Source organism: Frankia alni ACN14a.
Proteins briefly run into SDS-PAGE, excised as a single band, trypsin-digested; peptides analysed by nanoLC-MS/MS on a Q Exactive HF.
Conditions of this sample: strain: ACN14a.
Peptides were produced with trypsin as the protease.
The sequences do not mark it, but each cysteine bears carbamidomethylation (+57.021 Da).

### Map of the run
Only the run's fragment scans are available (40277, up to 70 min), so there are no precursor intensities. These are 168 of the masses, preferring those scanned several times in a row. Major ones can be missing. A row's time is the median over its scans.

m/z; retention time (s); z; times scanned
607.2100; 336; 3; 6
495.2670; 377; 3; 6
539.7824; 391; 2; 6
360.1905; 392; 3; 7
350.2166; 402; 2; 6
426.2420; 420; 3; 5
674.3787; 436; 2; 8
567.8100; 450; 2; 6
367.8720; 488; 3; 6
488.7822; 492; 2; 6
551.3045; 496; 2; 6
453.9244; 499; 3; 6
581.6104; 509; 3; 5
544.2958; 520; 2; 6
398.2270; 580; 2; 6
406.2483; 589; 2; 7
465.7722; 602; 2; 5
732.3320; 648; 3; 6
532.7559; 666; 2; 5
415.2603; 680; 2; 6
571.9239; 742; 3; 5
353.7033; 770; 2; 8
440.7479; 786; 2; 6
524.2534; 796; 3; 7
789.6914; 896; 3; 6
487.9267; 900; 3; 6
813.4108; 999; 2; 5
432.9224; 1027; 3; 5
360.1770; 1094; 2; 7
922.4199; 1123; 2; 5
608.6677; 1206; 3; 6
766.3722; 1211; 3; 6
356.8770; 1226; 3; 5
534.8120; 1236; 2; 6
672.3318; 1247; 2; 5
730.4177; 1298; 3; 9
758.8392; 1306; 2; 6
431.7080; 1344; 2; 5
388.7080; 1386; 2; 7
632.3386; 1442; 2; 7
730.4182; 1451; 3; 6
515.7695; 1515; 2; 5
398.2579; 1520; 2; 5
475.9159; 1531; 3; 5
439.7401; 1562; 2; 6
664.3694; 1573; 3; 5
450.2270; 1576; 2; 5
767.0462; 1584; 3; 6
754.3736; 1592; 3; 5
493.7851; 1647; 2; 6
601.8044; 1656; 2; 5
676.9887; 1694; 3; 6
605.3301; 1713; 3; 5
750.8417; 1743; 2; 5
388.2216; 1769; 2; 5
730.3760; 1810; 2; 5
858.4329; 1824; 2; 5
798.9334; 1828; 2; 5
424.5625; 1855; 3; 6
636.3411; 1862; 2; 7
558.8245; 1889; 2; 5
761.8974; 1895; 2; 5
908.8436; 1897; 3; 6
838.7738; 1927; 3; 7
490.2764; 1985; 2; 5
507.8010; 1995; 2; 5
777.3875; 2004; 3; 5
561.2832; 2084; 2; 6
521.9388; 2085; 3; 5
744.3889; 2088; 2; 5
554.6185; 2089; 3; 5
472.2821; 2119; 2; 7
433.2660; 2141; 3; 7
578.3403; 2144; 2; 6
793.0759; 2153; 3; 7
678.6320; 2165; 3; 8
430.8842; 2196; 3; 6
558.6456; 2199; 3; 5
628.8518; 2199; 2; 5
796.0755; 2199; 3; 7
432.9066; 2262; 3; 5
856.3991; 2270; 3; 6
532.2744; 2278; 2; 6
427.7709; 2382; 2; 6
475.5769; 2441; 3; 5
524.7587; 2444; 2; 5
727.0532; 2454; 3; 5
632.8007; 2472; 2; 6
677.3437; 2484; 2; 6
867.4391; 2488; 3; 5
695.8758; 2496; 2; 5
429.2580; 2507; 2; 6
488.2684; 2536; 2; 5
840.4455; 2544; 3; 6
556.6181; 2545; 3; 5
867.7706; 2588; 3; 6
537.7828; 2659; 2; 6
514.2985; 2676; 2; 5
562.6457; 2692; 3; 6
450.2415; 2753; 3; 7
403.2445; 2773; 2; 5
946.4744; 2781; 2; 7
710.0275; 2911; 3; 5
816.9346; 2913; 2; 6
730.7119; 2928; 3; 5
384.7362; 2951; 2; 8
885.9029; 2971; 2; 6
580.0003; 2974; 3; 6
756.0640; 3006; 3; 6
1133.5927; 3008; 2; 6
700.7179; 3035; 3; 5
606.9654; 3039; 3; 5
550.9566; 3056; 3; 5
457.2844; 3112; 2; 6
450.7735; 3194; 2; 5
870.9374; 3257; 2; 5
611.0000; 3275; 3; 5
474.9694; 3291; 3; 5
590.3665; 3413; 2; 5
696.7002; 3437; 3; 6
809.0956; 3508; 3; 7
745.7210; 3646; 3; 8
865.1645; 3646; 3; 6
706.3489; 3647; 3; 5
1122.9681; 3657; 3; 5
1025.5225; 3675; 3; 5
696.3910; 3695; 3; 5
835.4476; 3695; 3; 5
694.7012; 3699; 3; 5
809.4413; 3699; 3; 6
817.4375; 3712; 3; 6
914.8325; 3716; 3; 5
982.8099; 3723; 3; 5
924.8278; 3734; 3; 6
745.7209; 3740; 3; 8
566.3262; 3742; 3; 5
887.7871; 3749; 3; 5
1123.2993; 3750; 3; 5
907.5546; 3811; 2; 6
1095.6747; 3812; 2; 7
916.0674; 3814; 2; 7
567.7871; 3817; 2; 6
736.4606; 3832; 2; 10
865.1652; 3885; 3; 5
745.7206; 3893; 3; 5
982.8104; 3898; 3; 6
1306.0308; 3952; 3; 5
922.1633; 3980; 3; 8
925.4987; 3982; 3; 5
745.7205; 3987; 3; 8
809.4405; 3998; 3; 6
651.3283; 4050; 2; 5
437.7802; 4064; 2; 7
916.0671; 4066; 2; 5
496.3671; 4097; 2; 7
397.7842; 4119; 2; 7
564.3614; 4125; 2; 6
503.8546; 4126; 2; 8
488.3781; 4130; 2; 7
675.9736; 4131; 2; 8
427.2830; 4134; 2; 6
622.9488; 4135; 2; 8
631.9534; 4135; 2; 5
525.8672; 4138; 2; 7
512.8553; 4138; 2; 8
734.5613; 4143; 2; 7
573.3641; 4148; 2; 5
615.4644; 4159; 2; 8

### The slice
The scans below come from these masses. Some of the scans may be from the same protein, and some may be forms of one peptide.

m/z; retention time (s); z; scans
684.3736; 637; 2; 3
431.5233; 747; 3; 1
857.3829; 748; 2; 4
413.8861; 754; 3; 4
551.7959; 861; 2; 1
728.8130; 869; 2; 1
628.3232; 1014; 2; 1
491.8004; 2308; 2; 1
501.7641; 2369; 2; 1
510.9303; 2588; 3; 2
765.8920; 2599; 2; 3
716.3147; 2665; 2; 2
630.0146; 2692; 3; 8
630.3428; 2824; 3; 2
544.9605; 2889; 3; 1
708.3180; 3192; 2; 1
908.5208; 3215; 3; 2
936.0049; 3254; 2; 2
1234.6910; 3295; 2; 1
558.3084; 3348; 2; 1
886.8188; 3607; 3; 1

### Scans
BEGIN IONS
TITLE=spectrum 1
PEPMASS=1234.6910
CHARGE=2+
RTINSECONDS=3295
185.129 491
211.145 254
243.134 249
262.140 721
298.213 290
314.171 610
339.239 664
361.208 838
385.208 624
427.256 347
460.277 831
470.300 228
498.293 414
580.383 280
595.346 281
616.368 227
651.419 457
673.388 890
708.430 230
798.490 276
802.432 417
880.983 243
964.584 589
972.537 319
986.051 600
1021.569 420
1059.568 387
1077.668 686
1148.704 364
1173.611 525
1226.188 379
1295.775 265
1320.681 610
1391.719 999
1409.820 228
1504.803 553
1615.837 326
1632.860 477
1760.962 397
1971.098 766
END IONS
Peaks accounted for:
262.140: y2
361.208: y3
460.277: y4
616.368: y6
673.388: y7
802.432: y8
972.537: y10
1059.568: y11
1173.611: y12
1320.681: y13
1391.719: y14
1504.803: y15
1632.860: y16
1760.962: y17
880.983: y17++
1971.098: y19
986.051: y19++
1021.569: y20++
185.129: b2
298.213: b3
427.256: b4
498.293: b5
595.346: b6
708.430: b7
964.584: b9
1077.668: b10
1148.704: b11
1295.775: b12
1409.820: b13
1615.837: y16-NH3
470.300: a5
1226.188: parent-NH3++
211.145: internal PI
243.134: internal LE
314.171: internal ALE
339.239: internal PIK
385.208: internal ALEA
580.383: internal PIKQI
651.419: internal PIKQIA
Interpretation: LALEAPIKQIAFNSGLEGGVVVDK
P(correct): 99%

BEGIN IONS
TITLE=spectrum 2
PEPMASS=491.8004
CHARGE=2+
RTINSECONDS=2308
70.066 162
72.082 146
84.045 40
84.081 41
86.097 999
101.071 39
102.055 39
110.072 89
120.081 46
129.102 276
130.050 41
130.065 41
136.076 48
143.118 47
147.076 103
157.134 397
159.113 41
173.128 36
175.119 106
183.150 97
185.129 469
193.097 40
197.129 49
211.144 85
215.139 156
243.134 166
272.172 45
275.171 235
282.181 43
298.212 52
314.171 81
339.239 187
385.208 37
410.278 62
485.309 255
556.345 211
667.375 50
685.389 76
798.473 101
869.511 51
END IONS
Relative to scan 1, the neutral mass is about 1485.78 Da lighter. The peaks in common include that scan's b2 and b3. Moved by the same mass: scan 1's y16 to 147.076 (y1 here), y19 to 485.309 (y4 here).
Peaks accounted for:
147.076: y1
275.171: y2
485.309: y4
556.345: y5
685.389: y6
798.473: y7
869.511: y8
185.129: b2
298.212: b3
130.050: y1-NH3
667.375: y6-H2O
157.134: a2
183.150: internal PI-CO
211.144: internal PI
215.139: internal LE-CO
243.134: internal LE
282.181: internal API
314.171: internal ALE
339.239: internal PIK
385.208: internal ALEA
410.278: internal APIK
70.066: P immonium
84.045: E-H2O immonium
84.081: K-NH3 immonium
86.097: L/I immonium
101.071: Q immonium
102.055: E immonium
Interpretation: LALEAPIKQ
P(correct): 99%

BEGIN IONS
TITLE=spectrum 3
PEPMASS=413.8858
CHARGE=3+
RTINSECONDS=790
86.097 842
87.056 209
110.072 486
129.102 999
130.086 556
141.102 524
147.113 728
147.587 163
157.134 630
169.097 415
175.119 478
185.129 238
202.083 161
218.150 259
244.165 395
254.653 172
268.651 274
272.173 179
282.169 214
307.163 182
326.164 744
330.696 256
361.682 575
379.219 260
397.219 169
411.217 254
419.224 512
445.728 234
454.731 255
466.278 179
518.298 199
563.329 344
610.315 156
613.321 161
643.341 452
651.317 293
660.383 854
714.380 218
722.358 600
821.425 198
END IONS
Peaks accounted for:
147.113: y1
218.150: y2
419.224: y4
518.298: y5
147.587: b2++
268.651: b4++
651.317: b5
326.164: b5++
722.358: b6
361.682: b6++
821.425: b7
411.217: b7++
454.731: b8++
129.102: y1-H2O
130.086: y1-NH3
445.728: b8-H2O++
202.083: internal SN
86.097: L/I immonium
87.056: N immonium
110.072: H immonium
Interpretation: HRIEDAVSNAK
P(correct): 99%

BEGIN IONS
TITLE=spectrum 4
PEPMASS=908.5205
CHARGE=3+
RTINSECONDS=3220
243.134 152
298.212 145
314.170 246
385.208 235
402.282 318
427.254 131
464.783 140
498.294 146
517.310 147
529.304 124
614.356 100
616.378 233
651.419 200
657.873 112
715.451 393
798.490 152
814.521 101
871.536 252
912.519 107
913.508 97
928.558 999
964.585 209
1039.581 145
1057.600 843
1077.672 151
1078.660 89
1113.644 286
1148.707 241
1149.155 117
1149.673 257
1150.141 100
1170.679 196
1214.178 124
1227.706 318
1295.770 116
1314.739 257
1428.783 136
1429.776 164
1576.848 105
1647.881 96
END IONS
Relative to scan 1, this peptide measures about 255.17 Da heavier. Recurring here: that scan's b3, b4, b5, b9, b10, b11 and b12. Moved by the same mass: that scan's y2 to 517.310 (y4 here), y3 to 616.378 (y5 here), y4 to 715.451 (y6 here), y6 to 871.536 (y8 here), y7 to 928.558 (y9 here).
Peaks accounted for:
402.282: y3
517.310: y4
616.378: y5
715.451: y6
814.521: y7
871.536: y8
928.558: y9
464.783: y9++
1057.600: y10
529.304: y10++
1170.679: y11
1227.706: y12
614.356: y12++
1314.739: y13
657.873: y13++
1428.783: y14
1113.644: y21++
1149.155: y22++
298.212: b3
427.254: b4
498.294: b5
964.585: b9
1077.672: b10
1148.707: b11
1295.770: b12
1039.581: y10-H2O
243.134: internal LE
314.170: internal ALE
385.208: internal ALEA
651.419: internal PIKQIA
1429.776: y14 isotope
Interpretation: LALEAPIKQIAFNSGLEGGVVVDKVR
P(correct): 99%

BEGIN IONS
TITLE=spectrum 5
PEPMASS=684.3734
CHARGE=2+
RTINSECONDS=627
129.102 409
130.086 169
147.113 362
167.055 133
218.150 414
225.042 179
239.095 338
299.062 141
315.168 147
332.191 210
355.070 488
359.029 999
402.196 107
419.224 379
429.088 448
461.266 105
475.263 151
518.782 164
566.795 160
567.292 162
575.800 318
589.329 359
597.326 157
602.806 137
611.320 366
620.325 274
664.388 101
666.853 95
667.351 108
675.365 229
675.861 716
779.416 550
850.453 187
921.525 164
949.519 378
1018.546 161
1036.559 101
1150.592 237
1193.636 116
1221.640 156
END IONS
Relative to scan 3, the neutral mass is about 128.10 Da heavier. Shared peaks include that scan's y1, y2 and y4. Moved by the same mass, divided by the ion's charge: scan 3's b5 to 779.416 (b6 here), b6 to 850.453 (b7 here), b7 to 949.519 (b8 here), b7++ to 475.263 (b8++ here), b8++ to 518.782 (b9++ here).
Peaks accounted for:
147.113: y1
218.150: y2
332.191: y3
419.224: y4
589.329: y6
620.325: y11++
664.388: b5
779.416: b6
850.453: b7
949.519: b8
475.263: b8++
1036.559: b9
518.782: b9++
1150.592: b10
575.800: b10++
1221.640: b11
611.320: b11++
129.102: y1-H2O
130.086: y1-NH3
315.168: y3-NH3
402.196: y4-NH3
1018.546: b9-H2O
566.795: b10-H2O++
567.292: b10-NH3++
602.806: b11-NH3++
921.525: a8
1193.636: a11
675.365: parent-H2O++
675.861: parent-NH3++
Interpretation: KHRIEDAVSNAK
P(correct): 99%

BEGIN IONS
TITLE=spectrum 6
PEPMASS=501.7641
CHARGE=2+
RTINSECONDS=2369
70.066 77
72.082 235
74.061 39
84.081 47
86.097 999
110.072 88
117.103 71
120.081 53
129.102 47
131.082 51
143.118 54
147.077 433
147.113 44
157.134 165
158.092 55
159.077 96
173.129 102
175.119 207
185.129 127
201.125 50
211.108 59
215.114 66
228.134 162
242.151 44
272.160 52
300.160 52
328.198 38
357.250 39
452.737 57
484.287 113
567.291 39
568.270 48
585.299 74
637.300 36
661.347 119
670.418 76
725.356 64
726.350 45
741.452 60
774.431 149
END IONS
Peaks accounted for:
147.077: y2
159.077: b2
272.160: b3
585.299: b6
242.151: y3-H2O
567.291: b6-H2O
568.270: b6-NH3
725.356: b8-H2O
726.350: b8-NH3
131.082: a2
157.134: internal AL-CO
173.129: internal SI-CO
185.129: internal AL
201.125: internal SI
86.097: L/I immonium
Interpretation: SALQNAASIAG
P(correct): 75%
Runners-up: none of these, 25%

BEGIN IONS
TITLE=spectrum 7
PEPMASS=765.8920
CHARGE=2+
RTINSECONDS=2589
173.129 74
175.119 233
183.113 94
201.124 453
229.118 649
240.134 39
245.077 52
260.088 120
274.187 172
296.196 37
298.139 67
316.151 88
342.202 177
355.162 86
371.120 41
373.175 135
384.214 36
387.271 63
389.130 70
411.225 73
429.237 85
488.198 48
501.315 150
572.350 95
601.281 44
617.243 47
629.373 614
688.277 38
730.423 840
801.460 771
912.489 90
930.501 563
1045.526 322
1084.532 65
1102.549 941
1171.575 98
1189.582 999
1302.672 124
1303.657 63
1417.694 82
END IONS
Peaks accounted for:
175.119: y1
274.187: y2
387.271: y3
501.315: y4
572.350: y5
629.373: y6
730.423: y7
801.460: y8
930.501: y9
1045.526: y10
1102.549: y11
1189.582: y12
1302.672: y13
1417.694: y14
229.118: b2
342.202: b3
429.237: b4
601.281: b6
912.489: y9-H2O
1084.532: y11-H2O
1171.575: y12-H2O
411.225: b4-H2O
201.124: a2
245.077: internal DE
260.088: internal SGD
298.139: internal DLS-H2O
316.151: internal DLS
373.175: internal DLSG
389.130: internal SGDE
Interpretation: LDLSGDEATGANIVR
P(correct): 99%

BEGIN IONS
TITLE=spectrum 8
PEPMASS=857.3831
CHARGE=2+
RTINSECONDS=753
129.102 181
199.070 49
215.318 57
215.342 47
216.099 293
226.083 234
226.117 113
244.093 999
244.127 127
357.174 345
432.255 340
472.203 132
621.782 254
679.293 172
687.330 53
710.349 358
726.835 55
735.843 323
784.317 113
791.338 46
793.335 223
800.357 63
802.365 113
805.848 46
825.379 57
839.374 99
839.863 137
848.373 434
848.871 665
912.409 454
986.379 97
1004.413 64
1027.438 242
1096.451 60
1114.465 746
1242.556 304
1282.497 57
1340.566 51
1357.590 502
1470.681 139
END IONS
Peaks accounted for:
432.255: y3
710.349: y5
825.379: y6
912.409: y7
1027.438: y8
1114.465: y9
1242.556: y10
621.782: y10++
1357.590: y11
679.293: y11++
1470.681: y12
735.843: y12++
800.357: y13++
244.093: b2
357.174: b3
472.203: b4
687.330: b6
802.365: b7
1004.413: b9
1282.497: b11
784.317: b13++
129.102: y1-H2O
1096.451: y9-H2O
1340.566: y11-NH3
726.835: y12-H2O++
226.083: b2-H2O
216.099: a2
848.373: parent-H2O++
848.871: parent-NH3++
244.127: internal DK
Interpretation: NEIDKSDSDYDREK
P(correct): 99%

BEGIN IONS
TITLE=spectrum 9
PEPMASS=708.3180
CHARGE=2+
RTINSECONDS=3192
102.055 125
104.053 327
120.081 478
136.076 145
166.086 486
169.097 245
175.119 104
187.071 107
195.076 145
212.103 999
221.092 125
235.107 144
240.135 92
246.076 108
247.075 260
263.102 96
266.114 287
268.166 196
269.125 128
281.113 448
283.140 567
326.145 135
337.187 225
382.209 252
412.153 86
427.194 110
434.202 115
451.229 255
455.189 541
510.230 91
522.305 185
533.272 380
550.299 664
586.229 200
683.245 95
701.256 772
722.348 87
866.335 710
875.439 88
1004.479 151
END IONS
Peaks accounted for:
166.086: y1
281.113: y2
412.153: y3
866.335: y9
212.103: b2
283.140: b3
451.229: b5
550.299: b6
875.439: b11
1004.479: b12
263.102: y2-H2O
195.076: b2-NH3
266.114: b3-NH3
434.202: b5-NH3
533.272: b6-NH3
522.305: a6
169.097: internal PA
187.071: internal GE
240.135: internal APA
247.075: internal MD
268.166: internal PAV
269.125: internal PGGG
326.145: internal PGGGG
337.187: internal PAPA
455.189: internal PGGGGE
102.055: E immonium
104.053: M immonium
120.081: F immonium
Interpretation: NPAPAVPGGGGEMDF
P(correct): 99%

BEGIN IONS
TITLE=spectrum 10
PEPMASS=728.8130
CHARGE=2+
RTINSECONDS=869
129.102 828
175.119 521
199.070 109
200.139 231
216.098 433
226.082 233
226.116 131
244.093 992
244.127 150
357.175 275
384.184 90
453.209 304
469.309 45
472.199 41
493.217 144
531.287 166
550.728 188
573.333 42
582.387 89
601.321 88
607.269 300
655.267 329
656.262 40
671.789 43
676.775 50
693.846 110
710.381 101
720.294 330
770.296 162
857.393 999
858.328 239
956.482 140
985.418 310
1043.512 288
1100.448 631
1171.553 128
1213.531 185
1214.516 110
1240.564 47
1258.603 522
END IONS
Against scan 8, this peptide measures about 257.14 Da lighter. Recurring here: scan 8's b2, b3 and b4. Shifted by that mass: scan 8's y3 to 175.119 (y1 here), y5 to 453.209 (y3 here), y7 to 655.267 (y5 here), y8 to 770.296 (y6 here), y10 to 985.418 (y8 here).
Peaks accounted for:
175.119: y1
453.209: y3
655.267: y5
770.296: y6
985.418: y8
493.217: y8++
1100.448: y9
550.728: y9++
1213.531: y10
607.269: y10++
671.789: y11++
244.093: b2
357.175: b3
472.199: b4
226.082: b2-H2O
216.098: a2
720.294: parent-NH3++
244.127: internal DK
Interpretation: NEIDKSDSDYDR
P(correct): 99%
Further peaks fit a co-eluting peptide: AKSQSVPNDNIER, charge 2, m/z 729.37; its peaks: b2 200.139, y4 531.287, y8 956.482, y9 1043.512, y11 1258.603

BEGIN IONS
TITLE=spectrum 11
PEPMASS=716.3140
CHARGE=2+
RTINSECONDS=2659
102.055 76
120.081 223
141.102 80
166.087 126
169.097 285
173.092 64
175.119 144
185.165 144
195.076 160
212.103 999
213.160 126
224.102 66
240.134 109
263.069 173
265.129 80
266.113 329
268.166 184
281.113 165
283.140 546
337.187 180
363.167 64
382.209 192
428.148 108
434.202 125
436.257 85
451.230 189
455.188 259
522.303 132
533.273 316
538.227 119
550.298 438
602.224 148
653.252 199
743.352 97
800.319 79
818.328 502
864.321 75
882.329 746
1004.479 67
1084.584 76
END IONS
Against scan 9, this peptide measures about 15.99 Da heavier. The peaks in common include that scan's b2, b3, b5, b6, b12, y1 and y2. Moved by the same mass: scan 9's y3 to 428.148, y9 to 882.329.
Peaks accounted for:
166.087: y1
281.113: y2
428.148: y3
882.329: y9
212.103: b2
283.140: b3
451.230: b5
550.298: b6
1004.479: b12
818.328: y9-CH4SO
864.321: y9-H2O
195.076: b2-NH3
265.129: b3-H2O
266.113: b3-NH3
363.167: b4-NH3
434.202: b5-NH3
533.273: b6-NH3
522.303: a6
141.102: internal PA-CO
169.097: internal PA
240.134: internal APA
263.069: internal M[+15.9949]D
268.166: internal PAV
337.187: internal PAPA
436.257: internal PAPAV
455.188: internal PGGGGE
102.055: E immonium
120.081: F immonium
Interpretation: NPAPAVPGGGGEM[+15.9949]DF
P(correct): 99%

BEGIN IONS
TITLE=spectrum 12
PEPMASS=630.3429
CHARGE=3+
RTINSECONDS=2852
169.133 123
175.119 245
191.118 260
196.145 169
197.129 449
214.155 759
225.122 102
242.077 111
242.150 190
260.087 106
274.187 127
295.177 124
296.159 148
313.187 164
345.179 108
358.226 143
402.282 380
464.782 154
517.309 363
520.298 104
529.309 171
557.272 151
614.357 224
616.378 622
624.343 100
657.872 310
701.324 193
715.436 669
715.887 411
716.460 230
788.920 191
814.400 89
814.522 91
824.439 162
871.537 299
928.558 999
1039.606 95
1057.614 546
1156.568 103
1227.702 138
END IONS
Compared with scan 4, the neutral mass is about 834.53 Da lighter. Shared peaks include scan 4's y7, y8, y9, y9++, y10++, y12, y12++ and y13++.
Peaks accounted for:
175.119: y1
274.187: y2
402.282: y3
517.309: y4
616.378: y5
358.226: y6++
814.522: y7
871.537: y8
928.558: y9
464.782: y9++
529.309: y10++
1227.702: y12
614.357: y12++
657.872: y13++
788.920: y15++
824.439: y16++
242.150: b2
313.187: b3
520.298: y10-H2O++
225.122: b2-NH3
295.177: b3-H2O
296.159: b3-NH3
557.272: b5-H2O
701.324: b7-H2O
1156.568: b12-H2O
214.155: a2
624.343: parent-H2O+++
242.077: internal N[+0.9840]SG-H2O
260.087: internal N[+0.9840]SG
Interpretation: QIAFN[+0.9840]SGLEGGVVVDKVR
P(correct): 95%

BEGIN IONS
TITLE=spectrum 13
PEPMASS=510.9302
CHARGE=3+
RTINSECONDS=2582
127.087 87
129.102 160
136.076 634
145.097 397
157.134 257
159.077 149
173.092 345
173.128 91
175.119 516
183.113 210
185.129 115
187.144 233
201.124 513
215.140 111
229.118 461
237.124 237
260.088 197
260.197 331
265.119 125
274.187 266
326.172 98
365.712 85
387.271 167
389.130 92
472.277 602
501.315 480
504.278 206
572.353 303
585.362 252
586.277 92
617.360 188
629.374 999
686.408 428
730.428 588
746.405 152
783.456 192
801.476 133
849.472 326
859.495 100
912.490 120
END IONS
Same neutral mass as scan 7, in a different charge state and at about the same time. The peaks in common include that scan's b2, y1, y2, y3, y4, y5, y6 and y7.
Peaks accounted for:
175.119: y1
274.187: y2
387.271: y3
501.315: y4
572.353: y5
629.374: y6
730.428: y7
365.712: y7++
229.118: b2
912.490: y9-H2O
201.124: a2
159.077: internal TG
260.088: internal SGD
389.130: internal SGDE
Interpretation: LDLSGDEATGANIVR
P(correct): 99%
Further peaks fit a co-eluting peptide: ATYTLPDLK, charge 2, m/z 511.28; its peaks: b2 173.092, y2 260.197, y4 472.277, y5 585.362, y6 686.408, y7 849.472

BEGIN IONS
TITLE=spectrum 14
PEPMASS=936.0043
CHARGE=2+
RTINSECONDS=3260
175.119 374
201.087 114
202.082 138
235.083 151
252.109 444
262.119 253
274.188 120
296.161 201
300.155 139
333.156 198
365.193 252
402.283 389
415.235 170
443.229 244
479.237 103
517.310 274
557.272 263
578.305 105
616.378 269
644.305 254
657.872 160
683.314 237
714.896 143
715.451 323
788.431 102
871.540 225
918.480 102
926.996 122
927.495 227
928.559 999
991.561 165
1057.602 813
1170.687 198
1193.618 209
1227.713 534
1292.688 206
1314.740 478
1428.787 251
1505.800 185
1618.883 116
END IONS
Compared with scan 12, this peptide measures about 18.01 Da lighter. Recurring here: scan 12's y2, y3, y4, y5, y8, y9, y12 and y13++.
Peaks accounted for:
175.119: y1
274.188: y2
402.283: y3
517.310: y4
616.378: y5
715.451: y6
871.540: y8
928.559: y9
1057.602: y10
1170.687: y11
1227.713: y12
1314.740: y13
657.872: y13++
1428.787: y14
714.896: y14++
788.431: y15++
296.161: b3
443.229: b4
557.272: b5
644.305: b6
683.314: b7-H2O
415.235: a4
926.996: parent-H2O++
927.495: parent-NH3++
202.082: internal NS
262.119: internal FN
300.155: internal GLE
333.156: internal AFN
Interpretation: [-17.0265]-QIAFNSGLEGGVVVDKVR
P(correct): 99%

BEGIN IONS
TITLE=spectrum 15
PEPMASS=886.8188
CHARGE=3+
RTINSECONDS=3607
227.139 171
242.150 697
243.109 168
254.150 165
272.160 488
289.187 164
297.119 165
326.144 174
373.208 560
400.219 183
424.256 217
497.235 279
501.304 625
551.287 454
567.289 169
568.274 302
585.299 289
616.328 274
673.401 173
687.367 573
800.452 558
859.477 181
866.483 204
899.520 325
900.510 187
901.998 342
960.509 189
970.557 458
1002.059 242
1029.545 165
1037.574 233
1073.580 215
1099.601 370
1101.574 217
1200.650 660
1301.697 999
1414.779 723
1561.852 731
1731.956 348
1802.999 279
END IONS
Peaks accounted for:
373.208: y3
501.304: y4
616.328: y5
687.367: y6
800.452: y7
899.520: y8
970.557: y9
1099.601: y10
1200.650: y11
1301.697: y12
1414.779: y13
1561.852: y14
1731.956: y16
866.483: y16++
1802.999: y17
901.998: y17++
1002.059: y19++
1037.574: y20++
272.160: b3
400.219: b4
585.299: b6
242.150: y4-H2O++
254.150: b3-H2O
497.235: b5-NH3
567.289: b6-H2O
568.274: b6-NH3
243.109: internal QN
Interpretation: SALQNAASIAGLFLTTEAVIADKPEK
P(correct): 99%

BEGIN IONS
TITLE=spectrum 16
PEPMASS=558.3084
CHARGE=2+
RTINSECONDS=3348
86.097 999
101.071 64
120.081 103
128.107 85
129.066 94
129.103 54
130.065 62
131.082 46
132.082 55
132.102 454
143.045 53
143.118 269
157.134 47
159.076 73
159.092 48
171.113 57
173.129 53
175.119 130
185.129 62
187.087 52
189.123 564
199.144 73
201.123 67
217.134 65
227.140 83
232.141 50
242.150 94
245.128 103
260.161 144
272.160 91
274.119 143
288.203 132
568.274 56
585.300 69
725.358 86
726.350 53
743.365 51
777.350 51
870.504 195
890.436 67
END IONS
Relative to scan 15, this peptide measures about 1542.83 Da lighter. Shared peaks include that scan's b3 and b6. Moved by the same mass: that scan's y16 to 189.123 (y2 here), y17 to 260.161 (y3 here).
Peaks accounted for:
132.102: y1
189.123: y2
260.161: y3
159.076: b2
272.160: b3
585.300: b6
743.365: b8
171.113: y2-H2O
242.150: y3-H2O
568.274: b6-NH3
725.358: b8-H2O
131.082: a2
129.066: internal AG
157.134: internal AL-CO
173.129: internal SI-CO
185.129: internal AL
201.123: internal SI
86.097: L/I immonium
101.071: Q immonium
Interpretation: SALQNAASIAGL
P(correct): 99%

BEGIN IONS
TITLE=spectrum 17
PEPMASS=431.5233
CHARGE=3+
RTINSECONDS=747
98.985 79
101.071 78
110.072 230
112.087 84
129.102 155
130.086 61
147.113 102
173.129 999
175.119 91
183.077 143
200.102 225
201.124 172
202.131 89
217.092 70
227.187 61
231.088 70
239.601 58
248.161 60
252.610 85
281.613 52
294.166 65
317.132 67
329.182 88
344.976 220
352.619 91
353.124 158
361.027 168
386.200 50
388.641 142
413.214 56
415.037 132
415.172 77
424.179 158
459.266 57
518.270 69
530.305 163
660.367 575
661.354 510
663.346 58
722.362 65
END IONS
Peaks accounted for:
147.113: y1
294.166: b2
352.619: b5++
129.102: y1-H2O
130.086: y1-NH3
201.124: y2-NH3
110.072: H immonium
112.087: R-NH3 immonium
Interpretation: HRIEDAVSNAK plus an iron(III) ion in place of three protons (+52.911 Da), site not determined
P(correct): 40%
Runners-up: none of these, 60%

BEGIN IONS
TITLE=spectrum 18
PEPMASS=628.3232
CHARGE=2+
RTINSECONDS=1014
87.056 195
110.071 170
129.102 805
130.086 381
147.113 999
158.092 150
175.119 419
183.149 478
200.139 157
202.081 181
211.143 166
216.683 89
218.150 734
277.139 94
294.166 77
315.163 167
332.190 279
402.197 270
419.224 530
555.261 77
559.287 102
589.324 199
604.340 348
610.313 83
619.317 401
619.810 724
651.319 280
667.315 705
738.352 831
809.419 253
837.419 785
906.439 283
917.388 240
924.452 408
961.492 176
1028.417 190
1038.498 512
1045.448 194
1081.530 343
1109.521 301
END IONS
Peaks accounted for: no ion series assigned
Interpretation: no peptide assigned

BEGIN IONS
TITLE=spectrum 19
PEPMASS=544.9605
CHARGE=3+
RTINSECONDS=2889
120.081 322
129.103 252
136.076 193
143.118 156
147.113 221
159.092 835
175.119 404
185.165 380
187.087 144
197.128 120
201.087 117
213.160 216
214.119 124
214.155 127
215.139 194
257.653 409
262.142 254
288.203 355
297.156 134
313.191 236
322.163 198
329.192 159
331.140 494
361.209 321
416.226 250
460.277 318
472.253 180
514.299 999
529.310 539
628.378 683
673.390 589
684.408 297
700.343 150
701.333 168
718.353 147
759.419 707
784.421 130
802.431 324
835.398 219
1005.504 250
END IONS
Relative to scan 1, the neutral mass is about 835.51 Da lighter. The peaks in common include that scan's y2, y3, y4, y7 and y8. Moved by the same mass: that scan's b11 to 313.191 (b3 here).
Peaks accounted for:
147.113: y1
262.142: y2
361.209: y3
460.277: y4
673.390: y7
802.431: y8
313.191: b3
718.353: b7
129.103: y1-H2O
784.421: y8-H2O
700.343: b7-H2O
214.155: a2
214.119: internal GGV
120.081: F immonium
Interpretation: QIAFNSGLEGGVVVDK
P(correct): 99%
Further peaks fit a co-eluting peptide: LPSHAVDDLGLPELR, charge 3, m/z 544.63; its peaks: y1 175.119, y2 288.203, y4 514.299, y6 684.408, b8 835.398, b10 1005.504

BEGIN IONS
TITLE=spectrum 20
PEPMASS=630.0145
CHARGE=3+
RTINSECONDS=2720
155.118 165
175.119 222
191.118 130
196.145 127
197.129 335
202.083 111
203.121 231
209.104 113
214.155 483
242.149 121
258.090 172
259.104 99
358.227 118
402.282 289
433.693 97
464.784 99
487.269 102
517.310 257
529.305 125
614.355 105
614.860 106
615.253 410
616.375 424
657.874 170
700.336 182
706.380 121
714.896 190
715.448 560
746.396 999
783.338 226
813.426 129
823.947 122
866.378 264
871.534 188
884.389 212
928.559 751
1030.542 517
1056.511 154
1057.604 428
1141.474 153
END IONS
Compared with scan 12, the neutral mass is about 0.99 Da lighter. Shared peaks include scan 12's y5, y6++, y8, y9, y9++, y10++, y12++ and y13++. Moved by the same mass, divided by the ion's charge: that scan's y16++ to 823.947.
Peaks accounted for:
175.119: y1
402.282: y3
517.310: y4
616.375: y5
715.448: y6
358.227: y6++
871.534: y8
928.559: y9
464.784: y9++
1057.604: y10
529.305: y10++
614.355: y12++
657.874: y13++
714.896: y14++
823.947: y16++
242.149: b2
706.380: y14-NH3++
700.336: b7-H2O
813.426: b8-H2O
1056.511: b11-H2O
214.155: a2
202.083: internal NS
259.104: internal NSG
614.860: y12++ isotope
Interpretation: QIAFNSGLEGGVVVDKVR
P(correct): 99%

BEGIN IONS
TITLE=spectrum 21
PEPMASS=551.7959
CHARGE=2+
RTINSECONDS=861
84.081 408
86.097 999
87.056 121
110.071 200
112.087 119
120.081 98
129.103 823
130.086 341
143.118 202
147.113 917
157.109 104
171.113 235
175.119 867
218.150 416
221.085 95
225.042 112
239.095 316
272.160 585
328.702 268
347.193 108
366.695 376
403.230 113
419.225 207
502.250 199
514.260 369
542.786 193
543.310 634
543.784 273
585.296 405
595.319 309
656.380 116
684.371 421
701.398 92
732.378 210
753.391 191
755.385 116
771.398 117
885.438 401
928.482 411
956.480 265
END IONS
Compared with scan 3, the neutral mass is about 137.06 Da lighter. Recurring here: scan 3's y1, y2 and y4. Moved by the same mass: scan 3's b5 to 514.260 (b4 here), b6 to 585.296 (b5 here), b7 to 684.371 (b6 here).
Peaks accounted for:
147.113: y1
218.150: y2
419.225: y4
514.260: b4
585.296: b5
684.371: b6
771.398: b7
885.438: b8
956.480: b9
129.103: y1-H2O
130.086: y1-NH3
928.482: y9-H2O
753.391: b7-H2O
542.786: parent-H2O++
143.118: internal AV-CO
171.113: internal AV
84.081: K-NH3 immonium
86.097: L/I immonium
87.056: N immonium
112.087: R-NH3 immonium
Interpretation: RIEDAVSNAK
P(correct): 99%

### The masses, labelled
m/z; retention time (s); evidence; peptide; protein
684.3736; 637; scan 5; KHRIEDAVSNAK; groEL4 (or a close relative)
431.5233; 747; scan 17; HRIEDAVSNAK with an iron(III) ion in place of three protons (+52.911 Da); the site is not settled (only a guess); groEL4 (or a close relative), if the peptide is right
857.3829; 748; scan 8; NEIDKSDSDYDREK; groEL4 (or a close relative)
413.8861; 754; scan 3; HRIEDAVSNAK; groEL4 (or a close relative)
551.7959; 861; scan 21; RIEDAVSNAK; groEL4 (or a close relative)
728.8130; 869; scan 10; NEIDKSDSDYDR; groEL4 (or a close relative)
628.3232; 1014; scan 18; not assigned; -
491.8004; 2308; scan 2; LALEAPIKQ; groEL4 (or a close relative)
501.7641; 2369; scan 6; SALQNAASIAG (uncertain); groEL4 (or a close relative), if the peptide is right
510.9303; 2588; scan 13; LDLSGDEATGANIVR; groEL4 (or a close relative)
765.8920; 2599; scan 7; LDLSGDEATGANIVR; groEL4 (or a close relative)
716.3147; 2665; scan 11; NPAPAVPGGGGEM[+15.9949]DF; groEL4
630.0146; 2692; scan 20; QIAFNSGLEGGVVVDKVR; groEL4 (or a close relative)
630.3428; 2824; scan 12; QIAFN[+0.9840]SGLEGGVVVDKVR; groEL4 (or a close relative)
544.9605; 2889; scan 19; QIAFNSGLEGGVVVDK; groEL4 (or a close relative)
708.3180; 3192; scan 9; NPAPAVPGGGGEMDF; groEL4
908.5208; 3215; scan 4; LALEAPIKQIAFNSGLEGGVVVDKVR; groEL4 (or a close relative)
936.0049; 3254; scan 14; [-17.0265]-QIAFNSGLEGGVVVDKVR; groEL4 (or a close relative)
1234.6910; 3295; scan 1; LALEAPIKQIAFNSGLEGGVVVDK; groEL4 (or a close relative)
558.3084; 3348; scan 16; SALQNAASIAGL; groEL4 (or a close relative)
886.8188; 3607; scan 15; SALQNAASIAGLFLTTEAVIADKPEK; groEL4

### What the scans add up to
- Scans 1, 2, 3, 4, 5, 7, 8, 9, 10, 11, 12, 13, 14, 15, 16, 19, 20 and 21: 14 peptides of Chaperonin GroEL 4 (groEL4, Q0RB64). These scans cover residues 349-362, 391-402, 428-468 and 500-540 of its 540 residues. 12 of the peptides could also come from a close relative. Scans 6 and 17 may belong here too.